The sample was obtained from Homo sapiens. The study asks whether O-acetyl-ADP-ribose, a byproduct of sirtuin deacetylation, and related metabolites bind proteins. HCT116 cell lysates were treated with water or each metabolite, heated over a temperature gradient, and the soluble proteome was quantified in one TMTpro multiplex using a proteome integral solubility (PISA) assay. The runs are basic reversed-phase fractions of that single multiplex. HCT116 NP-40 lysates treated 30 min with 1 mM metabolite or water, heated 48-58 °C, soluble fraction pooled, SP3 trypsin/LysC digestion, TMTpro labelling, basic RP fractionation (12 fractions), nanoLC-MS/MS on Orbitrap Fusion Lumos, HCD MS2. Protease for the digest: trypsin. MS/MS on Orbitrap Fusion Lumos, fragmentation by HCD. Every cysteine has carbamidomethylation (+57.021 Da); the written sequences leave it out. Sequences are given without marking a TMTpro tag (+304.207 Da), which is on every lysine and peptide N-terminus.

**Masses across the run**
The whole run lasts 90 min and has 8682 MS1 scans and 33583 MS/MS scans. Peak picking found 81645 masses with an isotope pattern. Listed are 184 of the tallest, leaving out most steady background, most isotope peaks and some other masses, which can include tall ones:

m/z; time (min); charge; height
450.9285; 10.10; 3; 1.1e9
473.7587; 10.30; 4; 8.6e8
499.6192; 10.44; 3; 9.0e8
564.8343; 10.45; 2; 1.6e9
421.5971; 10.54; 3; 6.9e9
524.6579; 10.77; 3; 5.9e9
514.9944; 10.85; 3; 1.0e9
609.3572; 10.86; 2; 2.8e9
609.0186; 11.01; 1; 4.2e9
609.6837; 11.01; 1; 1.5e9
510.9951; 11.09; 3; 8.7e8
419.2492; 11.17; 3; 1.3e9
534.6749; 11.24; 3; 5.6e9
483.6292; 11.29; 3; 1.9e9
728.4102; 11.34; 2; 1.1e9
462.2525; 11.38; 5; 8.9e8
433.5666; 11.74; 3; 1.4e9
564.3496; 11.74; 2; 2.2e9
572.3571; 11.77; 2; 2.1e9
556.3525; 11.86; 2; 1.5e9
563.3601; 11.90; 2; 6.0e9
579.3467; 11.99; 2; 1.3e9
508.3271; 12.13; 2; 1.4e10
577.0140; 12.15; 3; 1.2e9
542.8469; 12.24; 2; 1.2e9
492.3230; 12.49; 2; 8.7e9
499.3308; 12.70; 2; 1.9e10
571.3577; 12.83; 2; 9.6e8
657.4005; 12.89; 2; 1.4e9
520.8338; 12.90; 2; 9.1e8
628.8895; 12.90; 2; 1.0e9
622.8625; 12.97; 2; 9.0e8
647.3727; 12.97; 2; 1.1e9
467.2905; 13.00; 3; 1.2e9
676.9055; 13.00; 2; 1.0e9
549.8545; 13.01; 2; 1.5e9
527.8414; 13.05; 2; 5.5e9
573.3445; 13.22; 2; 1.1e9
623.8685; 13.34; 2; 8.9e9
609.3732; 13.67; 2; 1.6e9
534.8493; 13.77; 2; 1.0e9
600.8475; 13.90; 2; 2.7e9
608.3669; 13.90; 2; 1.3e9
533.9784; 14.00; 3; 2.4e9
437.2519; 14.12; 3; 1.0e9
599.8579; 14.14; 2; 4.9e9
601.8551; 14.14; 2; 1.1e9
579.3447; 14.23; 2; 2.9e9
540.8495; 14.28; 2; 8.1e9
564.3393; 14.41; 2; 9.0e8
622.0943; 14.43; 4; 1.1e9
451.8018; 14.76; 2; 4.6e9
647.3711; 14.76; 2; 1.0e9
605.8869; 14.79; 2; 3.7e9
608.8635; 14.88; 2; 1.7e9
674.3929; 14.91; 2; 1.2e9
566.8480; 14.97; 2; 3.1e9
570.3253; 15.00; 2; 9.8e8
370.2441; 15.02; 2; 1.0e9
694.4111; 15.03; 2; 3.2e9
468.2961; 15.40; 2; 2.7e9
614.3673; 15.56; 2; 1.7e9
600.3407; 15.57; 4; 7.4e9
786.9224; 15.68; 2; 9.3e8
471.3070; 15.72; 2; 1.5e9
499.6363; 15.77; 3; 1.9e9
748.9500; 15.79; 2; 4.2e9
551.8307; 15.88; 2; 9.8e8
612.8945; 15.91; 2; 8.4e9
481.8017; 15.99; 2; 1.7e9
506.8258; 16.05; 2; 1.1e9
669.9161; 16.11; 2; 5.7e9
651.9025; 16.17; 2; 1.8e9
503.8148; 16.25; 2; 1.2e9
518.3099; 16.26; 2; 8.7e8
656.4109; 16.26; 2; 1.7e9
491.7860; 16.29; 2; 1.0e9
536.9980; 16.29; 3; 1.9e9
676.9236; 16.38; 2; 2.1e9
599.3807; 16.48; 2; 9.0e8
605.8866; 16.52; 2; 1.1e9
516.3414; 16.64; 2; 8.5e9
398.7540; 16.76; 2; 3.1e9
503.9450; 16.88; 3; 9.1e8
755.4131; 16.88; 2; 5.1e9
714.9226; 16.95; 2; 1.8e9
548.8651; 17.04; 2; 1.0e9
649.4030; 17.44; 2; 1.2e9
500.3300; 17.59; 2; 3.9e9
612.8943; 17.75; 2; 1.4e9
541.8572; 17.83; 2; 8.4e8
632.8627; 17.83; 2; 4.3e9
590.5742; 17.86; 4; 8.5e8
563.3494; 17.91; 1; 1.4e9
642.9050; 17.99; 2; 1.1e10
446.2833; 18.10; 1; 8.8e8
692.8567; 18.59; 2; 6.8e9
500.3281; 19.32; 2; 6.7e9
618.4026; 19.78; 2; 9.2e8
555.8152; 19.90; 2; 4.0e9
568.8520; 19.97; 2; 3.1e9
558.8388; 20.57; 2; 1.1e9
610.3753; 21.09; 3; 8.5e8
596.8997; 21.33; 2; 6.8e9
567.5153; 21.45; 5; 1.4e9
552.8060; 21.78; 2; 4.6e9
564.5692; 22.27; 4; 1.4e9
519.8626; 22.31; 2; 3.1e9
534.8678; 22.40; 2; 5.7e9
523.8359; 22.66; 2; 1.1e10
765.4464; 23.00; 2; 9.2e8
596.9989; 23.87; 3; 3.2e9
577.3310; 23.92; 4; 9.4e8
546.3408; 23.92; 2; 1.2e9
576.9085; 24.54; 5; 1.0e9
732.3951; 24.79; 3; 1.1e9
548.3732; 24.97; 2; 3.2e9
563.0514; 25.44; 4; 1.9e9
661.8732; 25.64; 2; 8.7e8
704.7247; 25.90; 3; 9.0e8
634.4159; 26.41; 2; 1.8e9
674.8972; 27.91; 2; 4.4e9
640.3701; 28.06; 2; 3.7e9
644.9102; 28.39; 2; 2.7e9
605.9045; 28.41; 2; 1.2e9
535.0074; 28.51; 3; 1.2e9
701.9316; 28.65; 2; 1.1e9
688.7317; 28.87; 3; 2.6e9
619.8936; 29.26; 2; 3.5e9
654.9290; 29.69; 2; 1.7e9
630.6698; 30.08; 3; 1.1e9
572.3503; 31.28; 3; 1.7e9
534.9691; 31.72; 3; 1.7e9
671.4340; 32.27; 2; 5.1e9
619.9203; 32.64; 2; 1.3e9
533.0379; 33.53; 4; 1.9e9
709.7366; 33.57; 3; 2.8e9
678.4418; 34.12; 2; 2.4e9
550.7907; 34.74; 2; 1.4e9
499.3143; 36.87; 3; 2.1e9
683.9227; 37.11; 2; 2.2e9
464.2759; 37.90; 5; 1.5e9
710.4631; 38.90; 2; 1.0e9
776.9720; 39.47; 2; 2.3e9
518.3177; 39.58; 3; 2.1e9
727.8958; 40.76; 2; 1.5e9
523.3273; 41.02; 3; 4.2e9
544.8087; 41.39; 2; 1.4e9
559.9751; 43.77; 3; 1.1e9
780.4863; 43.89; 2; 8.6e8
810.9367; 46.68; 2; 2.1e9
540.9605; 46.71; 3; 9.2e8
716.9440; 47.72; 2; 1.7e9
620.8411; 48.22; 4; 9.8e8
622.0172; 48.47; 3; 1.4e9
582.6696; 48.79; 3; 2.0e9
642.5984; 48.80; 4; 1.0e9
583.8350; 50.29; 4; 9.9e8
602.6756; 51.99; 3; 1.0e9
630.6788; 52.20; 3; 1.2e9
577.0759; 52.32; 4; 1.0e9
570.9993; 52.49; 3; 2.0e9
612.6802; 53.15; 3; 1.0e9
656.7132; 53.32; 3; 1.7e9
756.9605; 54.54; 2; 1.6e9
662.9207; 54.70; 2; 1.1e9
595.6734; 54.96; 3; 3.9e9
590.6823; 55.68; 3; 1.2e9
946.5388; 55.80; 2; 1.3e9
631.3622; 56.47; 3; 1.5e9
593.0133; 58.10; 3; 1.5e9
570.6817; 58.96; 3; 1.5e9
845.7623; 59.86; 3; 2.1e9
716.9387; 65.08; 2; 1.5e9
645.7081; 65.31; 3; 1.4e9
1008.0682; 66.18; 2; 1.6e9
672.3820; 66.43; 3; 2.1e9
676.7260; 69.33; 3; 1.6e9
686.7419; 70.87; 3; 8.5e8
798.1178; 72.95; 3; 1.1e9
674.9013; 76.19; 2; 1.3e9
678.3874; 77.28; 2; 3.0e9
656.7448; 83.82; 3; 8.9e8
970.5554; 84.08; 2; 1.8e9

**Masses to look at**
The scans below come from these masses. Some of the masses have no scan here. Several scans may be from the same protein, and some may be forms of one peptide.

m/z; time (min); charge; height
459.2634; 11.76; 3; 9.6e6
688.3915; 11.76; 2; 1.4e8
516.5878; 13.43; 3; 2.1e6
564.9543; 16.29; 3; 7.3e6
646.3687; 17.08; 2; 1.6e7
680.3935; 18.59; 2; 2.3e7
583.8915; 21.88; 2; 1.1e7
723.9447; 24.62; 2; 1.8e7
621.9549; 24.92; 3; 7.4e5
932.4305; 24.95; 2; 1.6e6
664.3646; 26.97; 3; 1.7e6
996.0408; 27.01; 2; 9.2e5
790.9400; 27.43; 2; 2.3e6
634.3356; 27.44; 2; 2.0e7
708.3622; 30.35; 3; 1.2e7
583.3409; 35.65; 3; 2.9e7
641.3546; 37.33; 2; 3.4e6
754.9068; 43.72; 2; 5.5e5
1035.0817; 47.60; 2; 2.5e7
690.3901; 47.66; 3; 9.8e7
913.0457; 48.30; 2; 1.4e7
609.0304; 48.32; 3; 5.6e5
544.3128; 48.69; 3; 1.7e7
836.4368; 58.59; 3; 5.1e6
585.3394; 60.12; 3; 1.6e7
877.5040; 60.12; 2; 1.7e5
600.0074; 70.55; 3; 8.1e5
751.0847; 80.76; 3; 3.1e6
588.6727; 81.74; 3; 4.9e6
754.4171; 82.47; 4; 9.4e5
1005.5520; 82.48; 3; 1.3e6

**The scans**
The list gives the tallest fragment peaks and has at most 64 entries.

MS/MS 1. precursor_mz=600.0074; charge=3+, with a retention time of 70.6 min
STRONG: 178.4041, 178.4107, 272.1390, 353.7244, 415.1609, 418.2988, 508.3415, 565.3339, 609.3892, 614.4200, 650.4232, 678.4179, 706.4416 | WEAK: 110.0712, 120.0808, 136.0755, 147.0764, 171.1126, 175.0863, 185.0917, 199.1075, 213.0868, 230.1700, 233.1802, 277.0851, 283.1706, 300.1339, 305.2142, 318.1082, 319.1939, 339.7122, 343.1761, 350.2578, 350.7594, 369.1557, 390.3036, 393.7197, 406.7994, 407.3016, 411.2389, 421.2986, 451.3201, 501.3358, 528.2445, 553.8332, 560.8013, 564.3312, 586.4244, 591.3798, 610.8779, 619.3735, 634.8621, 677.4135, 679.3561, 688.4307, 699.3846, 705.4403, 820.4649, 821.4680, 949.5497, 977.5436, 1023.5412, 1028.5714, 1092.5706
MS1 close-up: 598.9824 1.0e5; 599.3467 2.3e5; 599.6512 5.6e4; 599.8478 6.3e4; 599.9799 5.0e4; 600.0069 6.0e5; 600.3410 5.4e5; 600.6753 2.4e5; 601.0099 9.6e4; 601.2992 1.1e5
ID: IM[Oxidation]LPW[Oxidation]DPTGK (90%)
Annotated peaks:
  678.4179 b3
  706.4416 y4
  565.3339 b2
  415.1609 internal PW[Oxidation]D
  508.3415 y2
  609.3892 y3
  418.2988 b1
  650.4232 a3
  272.1390 internal PW[Oxidation]-CO
  353.7244 y4++
  614.4200 b3-CH4SO
  451.3201 y1
  821.4680 y5
  501.3358 b2-CH4SO
  1092.5706 b6
  300.1339 internal PW[Oxidation]
  171.1126 internal PT-CO
  688.4307 y4-H2O
  1028.5714 b6-CH4SO
  390.3036 a1
  318.1082 internal W[Oxidation]D
  305.2142 intact tag
  199.1075 internal PT
  528.2445 internal LPW[Oxidation]D
  591.3798 y3-H2O
  213.0868 internal DP
  560.8013 y7++
  185.0917 internal DP-CO
  977.5436 b5
  949.5497 a5
  1023.5412 y6
  411.2389 y5++

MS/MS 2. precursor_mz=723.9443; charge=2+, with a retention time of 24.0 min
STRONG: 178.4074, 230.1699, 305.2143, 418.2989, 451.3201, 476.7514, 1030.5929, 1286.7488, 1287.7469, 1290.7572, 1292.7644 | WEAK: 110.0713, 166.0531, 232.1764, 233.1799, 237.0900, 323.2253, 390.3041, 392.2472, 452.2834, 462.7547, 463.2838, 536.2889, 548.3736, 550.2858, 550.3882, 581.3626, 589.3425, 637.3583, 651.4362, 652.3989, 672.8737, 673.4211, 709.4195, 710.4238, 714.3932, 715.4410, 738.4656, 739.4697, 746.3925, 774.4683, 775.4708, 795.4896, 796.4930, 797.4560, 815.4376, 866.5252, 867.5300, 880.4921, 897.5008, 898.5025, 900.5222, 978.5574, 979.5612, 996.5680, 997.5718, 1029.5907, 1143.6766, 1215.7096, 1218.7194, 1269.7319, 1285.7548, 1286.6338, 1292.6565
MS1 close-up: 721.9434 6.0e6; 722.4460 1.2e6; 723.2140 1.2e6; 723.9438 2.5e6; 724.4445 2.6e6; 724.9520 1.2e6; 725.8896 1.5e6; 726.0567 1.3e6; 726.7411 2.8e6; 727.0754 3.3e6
ID: LYAGSTVK (99%)
Annotated peaks:
  418.2989 b1
  451.3201 y1
  305.2143 intact tag
  390.3041 a1
  581.3626 b2
  795.4896 y5
  1029.5907 y7
  652.3989 b3
  866.5252 y6
  550.3882 y2
  897.5008 b6
  996.5680 b7
  651.4362 y3
  709.4195 b4
  738.4656 y4
  978.5574 b7-H2O

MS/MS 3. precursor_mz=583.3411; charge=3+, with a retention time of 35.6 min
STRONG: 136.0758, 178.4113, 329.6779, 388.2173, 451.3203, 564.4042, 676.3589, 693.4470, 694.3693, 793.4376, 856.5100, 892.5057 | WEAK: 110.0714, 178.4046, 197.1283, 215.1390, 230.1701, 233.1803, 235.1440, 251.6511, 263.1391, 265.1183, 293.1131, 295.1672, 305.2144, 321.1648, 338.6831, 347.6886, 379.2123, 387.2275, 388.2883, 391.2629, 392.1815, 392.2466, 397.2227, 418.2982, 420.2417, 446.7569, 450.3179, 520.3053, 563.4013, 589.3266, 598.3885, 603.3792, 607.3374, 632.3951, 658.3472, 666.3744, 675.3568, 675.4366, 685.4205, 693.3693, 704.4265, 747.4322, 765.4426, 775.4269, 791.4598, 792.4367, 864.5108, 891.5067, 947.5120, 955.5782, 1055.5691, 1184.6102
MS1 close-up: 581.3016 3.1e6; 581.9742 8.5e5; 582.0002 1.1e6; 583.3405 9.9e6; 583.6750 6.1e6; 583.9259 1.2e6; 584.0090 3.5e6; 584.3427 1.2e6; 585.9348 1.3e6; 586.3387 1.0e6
ID: SQSSVVYEIK (99%)
Annotated peaks:
  451.3203 y1
  793.4376 b5
  564.4042 y2
  892.5057 b6
  694.3693 b4
  136.0758 Y immonium
  676.3589 b4-H2O
  856.5100 y4
  693.4470 y3
  293.1131 internal YE
  265.1183 internal YE-CO
  775.4269 b5-H2O
  765.4426 a5
  235.1440 internal VY-CO
  607.3374 b3
  675.4366 y3-H2O
  520.3053 b2
  263.1391 internal VY
  589.3266 b3-H2O
  1184.6102 b8
  305.2144 intact tag
  955.5782 y5
  392.2466 b1
  1055.5691 b7
  392.1815 internal VYE
  666.3744 a4
  864.5108 a6
  420.2417 y4-NH3++

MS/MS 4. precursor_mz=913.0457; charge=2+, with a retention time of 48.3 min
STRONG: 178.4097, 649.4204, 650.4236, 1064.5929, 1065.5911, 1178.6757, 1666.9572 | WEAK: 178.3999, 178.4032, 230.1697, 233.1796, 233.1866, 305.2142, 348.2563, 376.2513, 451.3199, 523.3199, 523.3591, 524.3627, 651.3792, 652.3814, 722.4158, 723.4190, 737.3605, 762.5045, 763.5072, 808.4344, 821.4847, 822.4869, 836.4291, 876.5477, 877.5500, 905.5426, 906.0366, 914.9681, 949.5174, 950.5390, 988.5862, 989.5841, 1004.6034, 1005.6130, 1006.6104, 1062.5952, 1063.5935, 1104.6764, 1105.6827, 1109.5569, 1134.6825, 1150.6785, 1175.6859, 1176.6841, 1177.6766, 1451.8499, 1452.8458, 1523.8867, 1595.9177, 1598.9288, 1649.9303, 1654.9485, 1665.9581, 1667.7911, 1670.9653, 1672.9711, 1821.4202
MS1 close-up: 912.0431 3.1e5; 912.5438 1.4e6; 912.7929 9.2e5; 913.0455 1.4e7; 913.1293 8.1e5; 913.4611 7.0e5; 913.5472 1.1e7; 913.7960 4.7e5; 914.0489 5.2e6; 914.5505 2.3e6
ID: AFQAVQNLPTK (99%)
Annotated peaks:
  649.4204 y3
  376.2513 b1
  722.4158 b4
  451.3199 y1
  1063.5935 b7
  523.3199 b2
  651.3792 b3
  305.2142 intact tag
  821.4847 b5
  762.5045 y4
  348.2563 a1
  1005.6130 y6 M+1
  1004.6034 y6
  876.5477 y5

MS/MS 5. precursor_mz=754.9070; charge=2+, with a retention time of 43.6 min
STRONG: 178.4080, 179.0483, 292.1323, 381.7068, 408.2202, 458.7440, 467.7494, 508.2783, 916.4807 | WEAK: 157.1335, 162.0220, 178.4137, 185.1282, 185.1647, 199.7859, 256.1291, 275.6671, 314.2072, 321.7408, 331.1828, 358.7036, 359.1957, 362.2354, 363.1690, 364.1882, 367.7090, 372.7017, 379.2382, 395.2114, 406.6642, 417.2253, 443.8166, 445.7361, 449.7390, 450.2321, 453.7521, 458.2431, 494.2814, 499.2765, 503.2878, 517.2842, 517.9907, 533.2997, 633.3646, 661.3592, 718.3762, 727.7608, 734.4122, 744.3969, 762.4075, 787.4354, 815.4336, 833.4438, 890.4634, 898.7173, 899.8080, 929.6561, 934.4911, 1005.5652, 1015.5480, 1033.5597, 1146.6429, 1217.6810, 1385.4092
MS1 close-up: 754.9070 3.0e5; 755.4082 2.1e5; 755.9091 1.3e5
ID: GGNQTATVIALC (99%)
Annotated peaks:
  916.4807 b7-H2O
  179.0483 y1
  292.1323 y2
  661.3592 b4
  1033.5597 b8
  934.4911 b7
  833.4438 b6
  762.4075 b5
  1146.6429 b9
  1015.5480 b8-H2O
  1217.6810 b10
  533.2997 b3
  363.1690 y3
  362.2354 b1
  1005.5652 a8
  815.4336 b6-H2O
  458.2431 y4-H2O
  314.2072 internal TVI
  744.3969 b5-H2O
  734.4122 a5
  633.3646 a4

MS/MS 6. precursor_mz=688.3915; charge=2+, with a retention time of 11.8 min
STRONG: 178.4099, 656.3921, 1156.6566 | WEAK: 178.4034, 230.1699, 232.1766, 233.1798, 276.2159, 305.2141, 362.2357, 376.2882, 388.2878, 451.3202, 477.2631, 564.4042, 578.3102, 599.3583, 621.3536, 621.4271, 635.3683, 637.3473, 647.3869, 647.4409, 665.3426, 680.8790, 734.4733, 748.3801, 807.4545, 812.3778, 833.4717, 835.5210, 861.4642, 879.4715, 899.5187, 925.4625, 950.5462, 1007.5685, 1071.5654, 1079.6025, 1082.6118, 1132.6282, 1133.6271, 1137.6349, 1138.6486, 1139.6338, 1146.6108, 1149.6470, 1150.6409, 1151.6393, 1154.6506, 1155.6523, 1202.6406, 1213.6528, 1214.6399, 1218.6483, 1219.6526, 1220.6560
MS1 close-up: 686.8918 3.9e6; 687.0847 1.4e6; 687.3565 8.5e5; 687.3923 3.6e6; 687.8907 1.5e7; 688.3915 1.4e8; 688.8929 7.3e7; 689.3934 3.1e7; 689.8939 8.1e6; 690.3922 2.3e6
ID: GDTSM[Oxidation]LK (85%)
Annotated peaks:
  656.3921 parent-CH4SO++
  477.2631 b2
  451.3202 y1
  835.5210 y5-CH4SO
  665.3426 b4
  861.4642 b6-CH4SO
  748.3801 b5-CH4SO
  564.4042 y2
  305.2141 intact tag
  925.4625 b6
  812.3778 b5
  578.3102 b3
  734.4733 y4-CH4SO
  899.5187 y5
  647.4409 y3-CH4SO
  637.3473 a4
  362.2357 b1
  950.5462 y6-CH4SO

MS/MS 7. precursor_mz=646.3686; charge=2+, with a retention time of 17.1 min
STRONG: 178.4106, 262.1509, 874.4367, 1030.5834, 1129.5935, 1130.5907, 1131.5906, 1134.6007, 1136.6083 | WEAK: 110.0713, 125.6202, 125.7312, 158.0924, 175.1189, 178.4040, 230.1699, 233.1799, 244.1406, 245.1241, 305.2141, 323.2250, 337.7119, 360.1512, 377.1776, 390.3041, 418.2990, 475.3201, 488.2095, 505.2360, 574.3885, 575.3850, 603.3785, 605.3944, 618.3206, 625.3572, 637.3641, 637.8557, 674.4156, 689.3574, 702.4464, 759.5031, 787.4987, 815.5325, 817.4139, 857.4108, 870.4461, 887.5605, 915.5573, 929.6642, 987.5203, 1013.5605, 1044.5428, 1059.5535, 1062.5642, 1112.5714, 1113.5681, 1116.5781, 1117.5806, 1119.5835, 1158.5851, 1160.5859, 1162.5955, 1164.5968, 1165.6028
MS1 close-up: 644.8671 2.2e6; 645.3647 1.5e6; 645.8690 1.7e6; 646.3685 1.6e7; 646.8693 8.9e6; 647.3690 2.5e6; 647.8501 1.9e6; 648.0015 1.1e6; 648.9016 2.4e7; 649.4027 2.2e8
ID: LGQALQDSR (99%)
Annotated peaks:
  262.1509 y2
  1030.5834 b7
  874.4367 y8
  674.4156 b4
  418.2990 b1
  787.4987 b5
  603.3785 b3
  175.1189 y1
  245.1241 y2-NH3
  915.5573 b6
  305.2141 intact tag
  390.3041 a1
  475.3201 b2
  689.3574 y6
  158.0924 y1-NH3
  637.3641 parent-H2O++
  637.8557 parent-NH3++
  488.2095 y4-NH3
  817.4139 y7
  618.3206 y5
  505.2360 y4
  360.1512 y3-NH3
  1013.5605 b7-NH3
  377.1776 y3
  244.1406 y2-H2O
  759.5031 a5
  575.3850 a3
  887.5605 a6
  857.4108 y8-NH3

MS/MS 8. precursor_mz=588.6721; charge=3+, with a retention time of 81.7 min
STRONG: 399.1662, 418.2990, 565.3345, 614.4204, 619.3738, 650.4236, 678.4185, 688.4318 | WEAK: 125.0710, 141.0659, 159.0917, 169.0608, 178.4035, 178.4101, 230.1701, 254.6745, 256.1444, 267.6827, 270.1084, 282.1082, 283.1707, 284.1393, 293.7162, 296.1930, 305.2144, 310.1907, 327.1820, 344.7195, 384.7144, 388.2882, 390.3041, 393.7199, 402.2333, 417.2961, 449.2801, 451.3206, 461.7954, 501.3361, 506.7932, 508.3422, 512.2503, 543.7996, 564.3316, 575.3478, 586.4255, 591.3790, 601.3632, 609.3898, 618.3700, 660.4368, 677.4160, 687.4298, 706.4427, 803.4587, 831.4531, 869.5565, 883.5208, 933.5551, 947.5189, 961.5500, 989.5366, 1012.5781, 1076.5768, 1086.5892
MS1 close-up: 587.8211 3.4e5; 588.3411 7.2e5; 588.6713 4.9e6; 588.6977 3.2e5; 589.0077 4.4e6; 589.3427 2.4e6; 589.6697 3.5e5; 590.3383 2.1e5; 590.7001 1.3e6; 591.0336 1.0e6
Relative to scan 1, the neutral mass is about 34.01 Da lighter. The peaks in common include scan 1's b1, b2, b3, y1 and y2. Shifted by that mass, divided by the ion's charge: that scan's y6 to 989.5366, y7++ to 543.7996.
ID: IM[Oxidation]LPWDPT[Dehydrated]GK (85%)
Annotated peaks:
  678.4185 b3
  565.3345 b2
  688.4318 y4
  418.2990 b1
  399.1662 internal PWD
  614.4204 b3-CH4SO
  650.4236 a3
  501.3361 b2-CH4SO
  256.1444 internal PW-CO
  508.3422 y2
  591.3790 y3
  305.2144 intact tag
  451.3206 y1
  284.1393 internal PW
  1012.5781 b6-CH4SO
  803.4587 y5
  390.3041 a1
  1076.5768 b6
  344.7195 y4++
  393.7199 y5-NH3++
  989.5366 y6
  159.0917 W immonium
  296.1930 y3++
  933.5551 a5
  512.2503 internal LPWD
  961.5500 b5
  1086.5892 y7
  402.2333 y5++
  141.0659 internal T[Dehydrated]G
  254.6745 y2++
  543.7996 y7++

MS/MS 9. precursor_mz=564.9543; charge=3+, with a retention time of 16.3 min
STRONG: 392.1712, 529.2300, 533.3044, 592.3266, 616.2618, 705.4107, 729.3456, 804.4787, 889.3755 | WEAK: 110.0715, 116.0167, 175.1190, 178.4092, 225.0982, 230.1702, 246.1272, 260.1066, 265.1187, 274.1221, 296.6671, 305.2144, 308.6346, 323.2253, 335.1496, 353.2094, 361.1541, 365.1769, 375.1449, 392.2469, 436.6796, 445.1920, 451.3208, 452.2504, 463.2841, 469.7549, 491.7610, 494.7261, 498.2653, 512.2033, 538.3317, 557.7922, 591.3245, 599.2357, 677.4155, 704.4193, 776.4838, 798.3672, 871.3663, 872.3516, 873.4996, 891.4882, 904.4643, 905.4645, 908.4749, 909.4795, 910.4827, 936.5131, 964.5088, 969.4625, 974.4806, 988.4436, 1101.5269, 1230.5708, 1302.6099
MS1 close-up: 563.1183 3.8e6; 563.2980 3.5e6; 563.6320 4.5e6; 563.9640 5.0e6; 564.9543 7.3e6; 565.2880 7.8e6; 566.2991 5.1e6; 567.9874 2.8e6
ID: SAELVCLSHGCR (99%)
Annotated peaks:
  592.3266 b3
  705.4107 b4
  889.3755 y7
  616.2618 y5
  804.4787 b5
  729.3456 y6
  392.1712 y3
  529.2300 y4
  988.4436 y8
  463.2841 b2
  175.1190 y1
  110.0715 H immonium
  265.1187 y4++
  445.1920 y7++
  677.4155 a4
  964.5088 b6
  308.6346 y5++
  872.3516 y7-NH3
  246.1272 internal CL-CO
  392.2469 b1
  1101.5269 y9
  225.0982 internal SH
  305.2144 intact tag
  512.2033 y4-NH3
  365.1769 y6++
  599.2357 y5-NH3
  260.1066 internal VC
  1230.5708 y10
  776.4838 a5
  335.1496 y2
  871.3663 y7-H2O
  436.6796 y7-NH3++
  494.7261 y8++
  936.5131 a6
  361.1541 internal CLS
  375.1449 y3-NH3
  274.1221 internal CL

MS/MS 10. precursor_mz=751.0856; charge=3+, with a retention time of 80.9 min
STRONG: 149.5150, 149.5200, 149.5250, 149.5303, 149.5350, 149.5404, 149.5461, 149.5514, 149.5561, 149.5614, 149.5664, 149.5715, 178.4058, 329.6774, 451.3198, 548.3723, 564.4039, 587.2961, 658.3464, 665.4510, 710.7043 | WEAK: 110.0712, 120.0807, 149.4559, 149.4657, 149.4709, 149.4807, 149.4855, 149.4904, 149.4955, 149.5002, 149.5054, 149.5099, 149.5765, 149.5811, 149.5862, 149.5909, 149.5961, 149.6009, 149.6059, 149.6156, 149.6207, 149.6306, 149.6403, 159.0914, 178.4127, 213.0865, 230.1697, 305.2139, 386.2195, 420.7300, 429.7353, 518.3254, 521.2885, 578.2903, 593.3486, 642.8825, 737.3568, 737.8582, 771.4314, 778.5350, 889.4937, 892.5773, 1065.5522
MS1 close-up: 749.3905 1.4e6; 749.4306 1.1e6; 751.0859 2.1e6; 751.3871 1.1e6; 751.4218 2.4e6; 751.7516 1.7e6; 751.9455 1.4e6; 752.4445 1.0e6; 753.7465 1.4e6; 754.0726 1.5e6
ID: TDHLSWEWNLTIK (99%)
Annotated peaks:
  451.3198 y1
  665.4510 y3
  564.4039 y2
  587.2961 b7++
  658.3464 b3
  329.6774 b3++
  429.7353 b5++
  521.2885 b2
  420.7300 b5-H2O++
  737.8582 b9++ M+1
  159.0914 W immonium
  778.5350 y4
  305.2139 intact tag
  892.5773 y5
  386.2195 b4++
  771.4314 b4
  110.0712 H immonium
  737.3568 b9++
  578.2903 b7-H2O++

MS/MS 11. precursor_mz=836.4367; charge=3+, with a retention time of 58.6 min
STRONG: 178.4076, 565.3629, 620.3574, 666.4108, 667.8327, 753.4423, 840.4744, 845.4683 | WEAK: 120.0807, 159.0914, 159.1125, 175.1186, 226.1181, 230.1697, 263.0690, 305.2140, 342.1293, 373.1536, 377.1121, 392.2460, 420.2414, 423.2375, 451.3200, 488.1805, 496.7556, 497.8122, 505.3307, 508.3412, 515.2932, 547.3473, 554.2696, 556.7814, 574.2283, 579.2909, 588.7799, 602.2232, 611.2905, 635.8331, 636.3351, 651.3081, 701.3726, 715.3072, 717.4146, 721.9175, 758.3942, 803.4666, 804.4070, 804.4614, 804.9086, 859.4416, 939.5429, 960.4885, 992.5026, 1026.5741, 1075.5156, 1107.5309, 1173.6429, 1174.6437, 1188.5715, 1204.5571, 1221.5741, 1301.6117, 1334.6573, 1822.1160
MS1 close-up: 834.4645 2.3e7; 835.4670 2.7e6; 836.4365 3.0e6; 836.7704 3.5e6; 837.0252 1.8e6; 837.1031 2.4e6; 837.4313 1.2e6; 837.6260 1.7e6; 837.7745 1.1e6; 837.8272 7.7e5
ID: SLDPQM[Oxidation]DNLFSVSSTGGK (99%)
Annotated peaks:
  620.3574 b3
  565.3629 y3
  840.4744 y6
  845.4683 b5
  666.4108 y4
  753.4423 y5
  508.3412 y2
  1026.5741 y8
  451.3200 y1
  602.2232 internal PQM[Oxidation]DN
  1221.5741 b8
  505.3307 b2
  1107.5309 b7
  717.4146 b4
  1334.6573 b9
  377.1121 internal M[Oxidation]DN
  939.5429 y7
  715.3072 internal PQM[Oxidation]DNL
  992.5026 b6
  226.1181 internal PQ
  305.2140 intact tag
  488.1805 internal DPQM[Oxidation]
  1174.6437 y9 M+1
  1173.6429 y9
  392.2460 b1
  120.0807 F immonium
  1204.5571 b8-NH3
  373.1536 internal PQM[Oxidation]
  263.0690 internal M[Oxidation]D

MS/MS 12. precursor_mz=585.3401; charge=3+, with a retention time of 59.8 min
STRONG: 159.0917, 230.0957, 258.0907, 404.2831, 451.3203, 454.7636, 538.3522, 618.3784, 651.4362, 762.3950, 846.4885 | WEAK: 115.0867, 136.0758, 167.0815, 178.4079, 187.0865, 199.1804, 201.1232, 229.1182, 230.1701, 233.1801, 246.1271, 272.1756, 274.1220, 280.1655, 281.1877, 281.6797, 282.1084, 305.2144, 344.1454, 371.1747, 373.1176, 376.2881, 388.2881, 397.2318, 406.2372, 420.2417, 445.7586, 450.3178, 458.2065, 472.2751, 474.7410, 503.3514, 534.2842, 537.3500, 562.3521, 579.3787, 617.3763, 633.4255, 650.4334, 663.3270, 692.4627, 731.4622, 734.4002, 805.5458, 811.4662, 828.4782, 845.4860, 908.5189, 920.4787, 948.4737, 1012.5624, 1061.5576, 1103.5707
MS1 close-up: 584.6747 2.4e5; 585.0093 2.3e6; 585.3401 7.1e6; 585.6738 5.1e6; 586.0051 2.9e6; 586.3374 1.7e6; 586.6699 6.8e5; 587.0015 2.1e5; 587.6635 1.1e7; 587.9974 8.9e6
ID: VVDLDPCLSK (99%)
Annotated peaks:
  846.4885 b5
  538.3522 y2
  451.3203 y1
  618.3784 b3
  651.4362 y3
  258.0907 internal PC
  454.7636 y5++
  404.2831 b1
  230.0957 internal PC-CO
  731.4622 b4
  811.4662 y4
  503.3514 b2
  908.5189 y5
  305.2144 intact tag
  246.1271 internal CL-CO
  371.1747 internal PCL
  376.2881 a1
  1103.5707 b7
  406.2372 y4++
  229.1182 internal DL
  201.1232 internal LS
  274.1220 internal CL
  397.2318 y4-H2O++
  828.4782 b5-H2O
  344.1454 internal DLD
  373.1176 internal DPC
  633.4255 y3-H2O
  458.2065 internal PCLS
  445.7586 y5-H2O++

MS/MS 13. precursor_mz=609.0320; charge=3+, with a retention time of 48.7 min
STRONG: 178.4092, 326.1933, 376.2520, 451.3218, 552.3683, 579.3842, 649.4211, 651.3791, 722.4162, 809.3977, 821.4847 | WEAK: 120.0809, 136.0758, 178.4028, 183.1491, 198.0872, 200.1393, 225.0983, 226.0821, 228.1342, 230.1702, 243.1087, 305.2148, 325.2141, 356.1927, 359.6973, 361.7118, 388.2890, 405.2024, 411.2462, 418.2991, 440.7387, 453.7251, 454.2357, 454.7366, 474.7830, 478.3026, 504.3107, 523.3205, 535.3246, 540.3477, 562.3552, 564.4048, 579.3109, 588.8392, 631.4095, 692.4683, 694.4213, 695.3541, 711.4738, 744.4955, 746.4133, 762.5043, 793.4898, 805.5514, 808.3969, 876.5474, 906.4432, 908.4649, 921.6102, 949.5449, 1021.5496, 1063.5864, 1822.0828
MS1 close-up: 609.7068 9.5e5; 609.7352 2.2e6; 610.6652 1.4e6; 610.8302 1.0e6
Same neutral mass as scan 4, in a different charge state and at about the same time. Recurring here: scan 4's b3, b4, b5, b7, y1, y3, y4 and y5.
ID: AFQAVQNLPTK (99%)
Annotated peaks:
  649.4211 y3
  722.4162 b4
  451.3218 y1
  821.4847 b5
  651.3791 b3
  376.2520 b1
  552.3683 y2
  325.2141 y3++
  523.3205 b2
  243.1087 internal QN
  305.2148 intact tag
  1063.5864 b7
  120.0809 F immonium
  949.5449 b6
  694.4213 a4
  228.1342 internal VQ
  793.4898 a5
  631.4095 y3-H2O
  762.5043 y4
  876.5474 y5
  356.1927 internal QNL
  744.4955 y4-H2O
  200.1393 internal VQ-CO

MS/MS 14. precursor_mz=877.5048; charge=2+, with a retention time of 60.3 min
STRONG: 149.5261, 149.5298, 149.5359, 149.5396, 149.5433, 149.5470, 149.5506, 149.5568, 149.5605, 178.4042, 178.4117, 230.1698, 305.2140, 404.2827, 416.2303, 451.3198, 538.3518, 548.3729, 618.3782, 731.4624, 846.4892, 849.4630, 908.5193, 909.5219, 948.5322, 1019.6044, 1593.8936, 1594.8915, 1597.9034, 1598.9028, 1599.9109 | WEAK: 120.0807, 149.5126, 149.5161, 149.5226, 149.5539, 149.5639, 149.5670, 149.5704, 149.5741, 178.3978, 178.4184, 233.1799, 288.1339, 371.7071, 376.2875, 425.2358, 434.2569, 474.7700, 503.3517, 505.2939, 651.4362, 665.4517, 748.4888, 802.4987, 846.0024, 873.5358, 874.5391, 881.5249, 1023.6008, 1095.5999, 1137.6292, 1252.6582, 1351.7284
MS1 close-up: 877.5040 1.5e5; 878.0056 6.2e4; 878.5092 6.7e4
Same neutral mass as scan 12, in a different charge state. Recurring here: scan 12's b2, b3, b4, b5, y1, y2, y3 and y5.
ID: VVDLDPCLSK (99%)
Annotated peaks:
  909.5219 y5 M+1
  908.5193 y5
  846.4892 b5
  618.3782 b3
  404.2827 b1
  451.3198 y1
  731.4624 b4
  538.3518 y2
  305.2140 intact tag
  376.2875 a1
  503.3517 b2
  651.4362 y3

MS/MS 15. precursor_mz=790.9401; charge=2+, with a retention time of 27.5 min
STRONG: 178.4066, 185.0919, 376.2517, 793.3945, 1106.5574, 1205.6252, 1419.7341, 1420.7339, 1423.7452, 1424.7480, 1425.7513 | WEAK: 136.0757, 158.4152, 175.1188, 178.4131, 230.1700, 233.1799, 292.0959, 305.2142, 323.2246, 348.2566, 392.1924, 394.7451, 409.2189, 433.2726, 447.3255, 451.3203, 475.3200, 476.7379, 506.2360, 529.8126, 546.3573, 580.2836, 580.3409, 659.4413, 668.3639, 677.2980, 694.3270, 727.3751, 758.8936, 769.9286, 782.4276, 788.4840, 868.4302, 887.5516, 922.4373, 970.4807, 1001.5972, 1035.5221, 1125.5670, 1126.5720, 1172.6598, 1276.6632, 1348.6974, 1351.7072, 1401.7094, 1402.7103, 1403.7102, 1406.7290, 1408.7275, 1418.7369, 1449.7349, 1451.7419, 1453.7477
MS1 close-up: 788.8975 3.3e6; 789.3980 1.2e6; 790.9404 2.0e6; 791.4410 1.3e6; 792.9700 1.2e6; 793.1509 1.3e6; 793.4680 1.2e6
ID: AVALEVNGNYAR (99%)
Annotated peaks:
  376.2517 b1
  1106.5574 y10
  1205.6252 y11
  793.3945 y7
  475.3200 b2
  788.4840 b5
  1035.5221 y9
  546.3573 b3
  659.4413 b4
  175.1188 y1
  922.4373 y8
  305.2142 intact tag
  887.5516 b6
  136.0757 Y immonium
  348.2566 a1
  782.4276 parent-NH3++
  694.3270 y6
  580.2836 y5
  1001.5972 b7
  677.2980 y6-NH3
  447.3255 a2
  409.2189 y3
  1172.6598 b9
  392.1924 y3-NH3
  506.2360 y4-NH3

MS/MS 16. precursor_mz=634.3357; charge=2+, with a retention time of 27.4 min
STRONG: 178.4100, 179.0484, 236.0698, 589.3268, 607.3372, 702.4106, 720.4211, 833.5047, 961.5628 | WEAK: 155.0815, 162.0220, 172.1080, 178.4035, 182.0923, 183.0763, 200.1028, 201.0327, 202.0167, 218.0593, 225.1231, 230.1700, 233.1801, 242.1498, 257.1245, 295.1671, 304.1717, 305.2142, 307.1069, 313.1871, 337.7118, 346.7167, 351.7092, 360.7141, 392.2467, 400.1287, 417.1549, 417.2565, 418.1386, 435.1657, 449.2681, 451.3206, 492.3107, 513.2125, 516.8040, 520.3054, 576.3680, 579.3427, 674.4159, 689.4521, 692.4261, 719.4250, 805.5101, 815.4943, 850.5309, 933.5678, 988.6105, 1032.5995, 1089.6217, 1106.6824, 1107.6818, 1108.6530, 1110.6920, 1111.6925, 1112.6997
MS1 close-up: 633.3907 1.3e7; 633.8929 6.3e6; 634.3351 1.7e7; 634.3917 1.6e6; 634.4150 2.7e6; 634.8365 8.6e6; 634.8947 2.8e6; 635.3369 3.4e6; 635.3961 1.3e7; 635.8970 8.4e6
ID: SGASILQAGC (99%)
Annotated peaks:
  720.4211 b5
  607.3372 b4
  179.0484 y1
  833.5047 b6
  236.0698 y2
  589.3268 b4-H2O
  961.5628 b7
  702.4106 b5-H2O
  307.1069 y3
  692.4261 a5
  242.1498 internal LQ
  520.3054 b3
  417.1549 y4-H2O
  1032.5995 b8
  200.1028 internal QA
  392.2467 b1
  933.5678 a7
  805.5101 a6
  435.1657 y4
  313.1871 internal LQA
  1089.6217 b9
  579.3427 a4
  257.1245 internal QAG
  172.1080 internal QA-CO
  492.3107 a3
  305.2142 intact tag
  449.2681 b2
  418.1386 y4-NH3
  218.0593 y2-H2O
  815.4943 b6-H2O

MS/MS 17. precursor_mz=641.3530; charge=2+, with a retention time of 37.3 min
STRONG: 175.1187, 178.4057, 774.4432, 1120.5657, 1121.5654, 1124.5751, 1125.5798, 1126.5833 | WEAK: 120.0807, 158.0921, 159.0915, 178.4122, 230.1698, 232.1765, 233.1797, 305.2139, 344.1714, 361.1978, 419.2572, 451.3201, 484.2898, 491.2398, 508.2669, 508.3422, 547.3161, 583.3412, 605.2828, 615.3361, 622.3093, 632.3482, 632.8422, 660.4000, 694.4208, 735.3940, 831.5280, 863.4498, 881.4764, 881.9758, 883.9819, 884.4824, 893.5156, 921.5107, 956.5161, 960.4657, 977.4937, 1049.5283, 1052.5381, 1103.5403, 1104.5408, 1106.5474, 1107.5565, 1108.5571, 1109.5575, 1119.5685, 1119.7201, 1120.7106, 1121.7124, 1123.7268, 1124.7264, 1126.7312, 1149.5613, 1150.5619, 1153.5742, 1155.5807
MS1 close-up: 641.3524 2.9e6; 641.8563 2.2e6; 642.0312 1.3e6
ID: NQINFWR (99%)
Annotated peaks:
  175.1187 y1
  774.4432 b4
  921.5107 b5
  547.3161 b2
  660.4000 b3
  159.0915 W immonium
  632.8422 parent-NH3++
  344.1714 y2-NH3
  305.2139 intact tag
  419.2572 b1
  120.0807 F immonium
  361.1978 y2
  863.4498 y6
  893.5156 a5
  605.2828 y4-NH3
  622.3093 y4
  735.3940 y5
  491.2398 y3-NH3
  632.3482 parent-H2O++
  508.2669 y3
  158.0921 y1-NH3

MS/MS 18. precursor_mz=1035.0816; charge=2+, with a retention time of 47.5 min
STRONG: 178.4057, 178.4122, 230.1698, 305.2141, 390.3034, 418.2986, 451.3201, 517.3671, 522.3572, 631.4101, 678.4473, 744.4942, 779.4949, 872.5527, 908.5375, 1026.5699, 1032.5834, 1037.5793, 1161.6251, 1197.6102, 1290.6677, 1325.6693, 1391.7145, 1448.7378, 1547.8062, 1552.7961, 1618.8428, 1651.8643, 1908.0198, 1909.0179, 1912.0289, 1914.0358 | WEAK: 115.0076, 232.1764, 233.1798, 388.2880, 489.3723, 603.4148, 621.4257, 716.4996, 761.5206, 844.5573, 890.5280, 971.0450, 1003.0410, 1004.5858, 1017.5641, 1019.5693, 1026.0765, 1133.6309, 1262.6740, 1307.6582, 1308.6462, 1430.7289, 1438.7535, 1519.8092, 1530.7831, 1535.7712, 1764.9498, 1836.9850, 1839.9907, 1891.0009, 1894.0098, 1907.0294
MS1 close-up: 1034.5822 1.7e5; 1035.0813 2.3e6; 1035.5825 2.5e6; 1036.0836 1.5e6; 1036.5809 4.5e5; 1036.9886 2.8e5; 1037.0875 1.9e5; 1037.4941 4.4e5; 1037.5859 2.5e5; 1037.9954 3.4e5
ID: LVNLQCEETGVAK (99%)
Annotated peaks:
  418.2986 b1
  522.3572 y2
  451.3201 y1
  517.3671 b2
  631.4101 b3
  744.4942 b4
  872.5527 b5
  1197.6102 y8
  1547.8062 b11
  678.4473 y4
  779.4949 y5
  1552.7961 y11
  305.2141 intact tag
  1290.6677 b8
  1026.5699 parent-NH3++
  390.3034 a1
  1325.6693 y9
  1161.6251 b7
  1618.8428 b12
  908.5375 y6
  1448.7378 b10
  1651.8643 y12
  1391.7145 b9
  1032.5834 b6
  1037.5793 y7
  1026.0765 parent-H2O++
  1438.7535 y10
  716.4996 a4
  621.4257 y3
  1308.6462 y9-NH3
  1519.8092 a11
  489.3723 a2
  1004.5858 a6
  1307.6582 y9-H2O
  844.5573 a5
  1430.7289 b10-H2O
  1133.6309 a7
  1262.6740 a8
  890.5280 y6-H2O
  1535.7712 y11-NH3
  1019.5693 y7-H2O
  1530.7831 b11-NH3
  603.4148 a3

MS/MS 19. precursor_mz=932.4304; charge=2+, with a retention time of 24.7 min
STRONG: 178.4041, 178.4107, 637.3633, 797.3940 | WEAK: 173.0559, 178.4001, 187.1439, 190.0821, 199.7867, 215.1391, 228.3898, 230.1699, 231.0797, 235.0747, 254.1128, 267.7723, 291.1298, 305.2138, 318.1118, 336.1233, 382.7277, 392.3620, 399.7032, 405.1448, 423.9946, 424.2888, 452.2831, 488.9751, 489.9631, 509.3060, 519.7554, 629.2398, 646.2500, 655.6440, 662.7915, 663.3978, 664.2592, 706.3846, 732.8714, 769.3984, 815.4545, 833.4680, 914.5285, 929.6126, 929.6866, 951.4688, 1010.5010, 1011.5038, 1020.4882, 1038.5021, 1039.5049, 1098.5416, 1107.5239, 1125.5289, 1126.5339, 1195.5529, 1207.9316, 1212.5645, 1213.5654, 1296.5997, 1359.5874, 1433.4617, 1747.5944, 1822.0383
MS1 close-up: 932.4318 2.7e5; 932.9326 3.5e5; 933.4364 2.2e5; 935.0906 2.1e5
ID: FGQCPGSSSM[Oxidation]TLTGN (99%)
Annotated peaks:
  797.3940 b4
  637.3633 b3
  452.2831 b1
  1039.5049 b7 M+1
  769.3984 a4
  1038.5021 b7
  951.4688 b6
  1125.5289 b8
  291.1298 y3
  190.0821 y2
  1212.5645 b9
  509.3060 b2
  1107.5239 b8-H2O
  1010.5010 a7
  318.1118 internal SM[Oxidation]T-H2O
  173.0559 y2-NH3
  1020.4882 b7-H2O
  305.2138 intact tag
  424.2888 a1
  336.1233 internal SM[Oxidation]T

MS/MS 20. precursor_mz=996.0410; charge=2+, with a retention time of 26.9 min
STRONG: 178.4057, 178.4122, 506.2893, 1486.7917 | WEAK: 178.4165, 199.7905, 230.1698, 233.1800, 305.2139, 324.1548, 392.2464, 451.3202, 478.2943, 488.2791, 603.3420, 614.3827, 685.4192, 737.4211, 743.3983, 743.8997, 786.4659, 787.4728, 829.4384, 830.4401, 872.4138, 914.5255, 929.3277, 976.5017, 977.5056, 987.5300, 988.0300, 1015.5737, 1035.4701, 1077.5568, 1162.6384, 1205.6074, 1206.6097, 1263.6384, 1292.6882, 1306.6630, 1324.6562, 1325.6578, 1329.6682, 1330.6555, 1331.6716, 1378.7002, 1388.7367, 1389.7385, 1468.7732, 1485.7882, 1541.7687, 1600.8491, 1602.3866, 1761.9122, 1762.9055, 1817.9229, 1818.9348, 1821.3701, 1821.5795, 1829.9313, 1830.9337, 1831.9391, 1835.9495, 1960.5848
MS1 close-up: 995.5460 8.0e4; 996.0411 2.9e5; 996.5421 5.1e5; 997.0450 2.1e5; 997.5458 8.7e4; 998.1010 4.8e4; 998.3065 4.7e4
ID: SNPPEFTQTAYK (99%)
Annotated peaks:
  506.2893 b2
  451.3202 y1
  1485.7882 y10
  614.3827 y2
  392.2464 b1
  988.0300 parent-NH3++ M+1
  1015.5737 y6
  478.2943 a2
  743.3983 y10++
  685.4192 y3
  305.2139 intact tag
  786.4659 y4
  829.4384 b5
  1306.6630 b9
  1162.6384 y7
  987.5300 parent-NH3++
  977.5056 b6 M+1
  976.5017 b6
  1388.7367 y9
  603.3420 b3
  1077.5568 b7
  1205.6074 b8
  488.2791 b2-H2O
  1468.7732 y10-NH3
  324.1548 internal PPE
  914.5255 y5

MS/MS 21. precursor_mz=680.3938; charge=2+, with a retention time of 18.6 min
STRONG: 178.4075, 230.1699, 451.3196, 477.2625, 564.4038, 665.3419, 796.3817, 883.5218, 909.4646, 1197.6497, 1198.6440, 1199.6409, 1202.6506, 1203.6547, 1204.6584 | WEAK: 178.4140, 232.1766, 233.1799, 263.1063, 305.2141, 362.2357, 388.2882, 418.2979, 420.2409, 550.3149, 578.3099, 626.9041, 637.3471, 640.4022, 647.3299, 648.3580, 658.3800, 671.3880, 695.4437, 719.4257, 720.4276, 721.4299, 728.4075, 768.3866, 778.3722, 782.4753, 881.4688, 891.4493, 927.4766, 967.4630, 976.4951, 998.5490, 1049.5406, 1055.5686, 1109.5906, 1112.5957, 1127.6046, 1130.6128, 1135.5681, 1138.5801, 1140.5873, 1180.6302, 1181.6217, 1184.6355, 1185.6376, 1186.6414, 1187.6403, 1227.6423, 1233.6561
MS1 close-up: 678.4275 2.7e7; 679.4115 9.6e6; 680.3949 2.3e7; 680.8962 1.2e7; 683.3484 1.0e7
Relative to scan 6, this peptide measures about 16.00 Da lighter. Shared peaks include that scan's b1, b2, b3, b4, y1 and y2. Moved by the same mass: that scan's b5 to 796.3817, b6 to 909.4646, y5 to 883.5218.
ID: GDTSMLK (99%)
Annotated peaks:
  451.3196 y1
  909.4646 b6
  477.2625 b2
  796.3817 b5
  883.5218 y5
  564.4038 y2
  665.3419 b4
  305.2141 intact tag
  782.4753 y4
  578.3099 b3
  695.4437 y3
  768.3866 a5
  998.5490 y6
  881.4688 a6
  362.2357 b1
  671.3880 parent-H2O++
  778.3722 b5-H2O
  647.3299 b4-H2O
  550.3149 a3
  637.3471 a4
  891.4493 b6-H2O

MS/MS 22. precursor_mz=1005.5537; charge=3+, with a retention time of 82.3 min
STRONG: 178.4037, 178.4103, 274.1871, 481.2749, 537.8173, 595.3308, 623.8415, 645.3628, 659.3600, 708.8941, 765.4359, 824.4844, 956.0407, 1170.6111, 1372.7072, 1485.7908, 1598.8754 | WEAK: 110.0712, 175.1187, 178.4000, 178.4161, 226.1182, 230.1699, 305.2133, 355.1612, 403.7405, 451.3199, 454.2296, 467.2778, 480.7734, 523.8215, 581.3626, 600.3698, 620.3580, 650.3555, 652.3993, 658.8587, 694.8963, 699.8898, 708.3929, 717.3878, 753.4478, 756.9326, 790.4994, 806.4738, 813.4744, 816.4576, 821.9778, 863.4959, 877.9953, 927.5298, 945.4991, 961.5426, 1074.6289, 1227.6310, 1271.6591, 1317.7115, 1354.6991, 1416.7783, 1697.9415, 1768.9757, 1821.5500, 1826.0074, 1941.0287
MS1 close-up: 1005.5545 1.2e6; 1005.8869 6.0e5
ID: YLATAHIDGAVIITTPQEVSLQDVR (99%)
Annotated peaks:
  659.3600 b10++
  708.8941 b11++
  1170.6111 y10
  623.8415 b9++
  1372.7072 y12
  481.2749 b6++
  1485.7908 y13
  1598.8754 y14
  824.4844 b5
  595.3308 b8++
  274.1871 y2
  765.4359 b12++
  537.8173 b7++
  110.0712 H immonium
  1271.6591 y11
  1697.9415 y15
  753.4478 b4
  806.4738 b5-H2O
  1941.0287 y18
  863.4959 b14-H2O++
  961.5426 b6
  1826.0074 y17
  717.3878 y6
  652.3993 b3
  175.1187 y1
  581.3626 b2
  816.4576 y7
  821.9778 b13++
  1416.7783 b11
  1317.7115 b10
  226.1182 internal PQ
  945.4991 y8
  699.8898 b11-H2O++
  1768.9757 y16
  355.1612 internal PQE
  1354.6991 y12-H2O
  454.2296 internal PQEV
  650.3555 b10-H2O++
  305.2133 intact tag
  1074.6289 b7

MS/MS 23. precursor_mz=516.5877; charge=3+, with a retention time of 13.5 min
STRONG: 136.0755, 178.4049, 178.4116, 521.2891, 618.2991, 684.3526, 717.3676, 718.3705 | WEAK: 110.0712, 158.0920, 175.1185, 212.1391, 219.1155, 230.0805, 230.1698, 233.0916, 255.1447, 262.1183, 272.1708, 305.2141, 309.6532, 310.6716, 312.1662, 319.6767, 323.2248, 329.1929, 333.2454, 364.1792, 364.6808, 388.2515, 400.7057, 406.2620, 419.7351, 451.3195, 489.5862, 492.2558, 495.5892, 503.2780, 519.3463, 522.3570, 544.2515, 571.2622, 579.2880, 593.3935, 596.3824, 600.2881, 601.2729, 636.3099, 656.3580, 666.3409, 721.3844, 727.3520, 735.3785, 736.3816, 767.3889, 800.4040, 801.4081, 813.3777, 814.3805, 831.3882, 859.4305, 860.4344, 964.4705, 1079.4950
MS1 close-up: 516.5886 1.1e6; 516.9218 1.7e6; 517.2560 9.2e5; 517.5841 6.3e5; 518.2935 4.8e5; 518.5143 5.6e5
ID: none found

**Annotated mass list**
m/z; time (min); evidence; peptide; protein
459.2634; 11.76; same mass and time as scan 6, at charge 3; GDTSM[Oxidation]LK; ACSL3
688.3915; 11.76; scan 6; GDTSM[Oxidation]LK; ACSL3
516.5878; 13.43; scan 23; unknown; -
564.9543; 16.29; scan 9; SAELVCLSHGCR; ACSL3
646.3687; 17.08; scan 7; LGQALQDSR; TXNRD1
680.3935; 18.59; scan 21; GDTSMLK; ACSL3
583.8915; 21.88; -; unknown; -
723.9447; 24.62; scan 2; LYAGSTVK; TXNRD1
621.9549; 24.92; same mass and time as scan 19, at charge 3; FGQCPGSSSM[Oxidation]TLTGN; FAT1
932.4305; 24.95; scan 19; FGQCPGSSSM[Oxidation]TLTGN; FAT1
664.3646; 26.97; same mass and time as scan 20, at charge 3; SNPPEFTQTAYK; FAT1
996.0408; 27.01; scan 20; SNPPEFTQTAYK; FAT1
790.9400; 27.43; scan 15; AVALEVNGNYAR; FAT1
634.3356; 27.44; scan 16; SGASILQAGC; TXNRD1
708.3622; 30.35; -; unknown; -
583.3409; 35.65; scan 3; SQSSVVYEIK; FAT1
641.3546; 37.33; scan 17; NQINFWR; ODAD2
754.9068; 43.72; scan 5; GGNQTATVIALC; ODAD2
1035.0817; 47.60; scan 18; LVNLQCEETGVAK; FAT1
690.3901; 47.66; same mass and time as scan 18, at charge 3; LVNLQCEETGVAK; FAT1
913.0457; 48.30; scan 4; AFQAVQNLPTK; ARHGAP18
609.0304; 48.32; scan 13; AFQAVQNLPTK; ARHGAP18
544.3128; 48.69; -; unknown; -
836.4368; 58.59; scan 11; SLDPQM[Oxidation]DNLFSVSSTGGK; FAT1
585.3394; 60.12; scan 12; VVDLDPCLSK; FAT1
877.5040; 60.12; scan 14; VVDLDPCLSK; FAT1
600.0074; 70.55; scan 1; IM[Oxidation]LPW[Oxidation]DPTGK; RPS3
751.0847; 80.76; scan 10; TDHLSWEWNLTIK; ARHGDIA
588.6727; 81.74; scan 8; IM[Oxidation]LPWDPT[Dehydrated]GK; RPS3
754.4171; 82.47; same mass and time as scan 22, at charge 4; YLATAHIDGAVIITTPQEVSLQDVR; NUBP1
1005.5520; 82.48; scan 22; YLATAHIDGAVIITTPQEVSLQDVR; NUBP1

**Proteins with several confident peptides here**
- Scans 2, 7 and 16: 3 peptides of Thioredoxin reductase 1, cytoplasmic (TXNRD1, Q16881). These scans cover residues 226-234, 507-514 and 638-647 of its 649 residues.
- Scans 3, 11, 12, 14, 15, 18, 19 and 20: 7 peptides of Protocadherin Fat 1 (FAT1, Q14517). These scans cover residues 458-469, 669-681, 1693-1702, 3581-3598, 3823-3837, 3913-3924 and 4336-4345 of its 4588 residues.
- Scans 5 and 17: 2 peptides of Outer dynein arm-docking complex subunit 2 (ODAD2, Q5T2S8). These scans cover residues 354-360 and 463-474 of its 1044 residues.
- Scans 6, 9 and 21: 2 peptides of Fatty acid CoA ligase Acsl3 (ACSL3, O95573). These scans cover residues 337-348 and 370-376 of its 720 residues.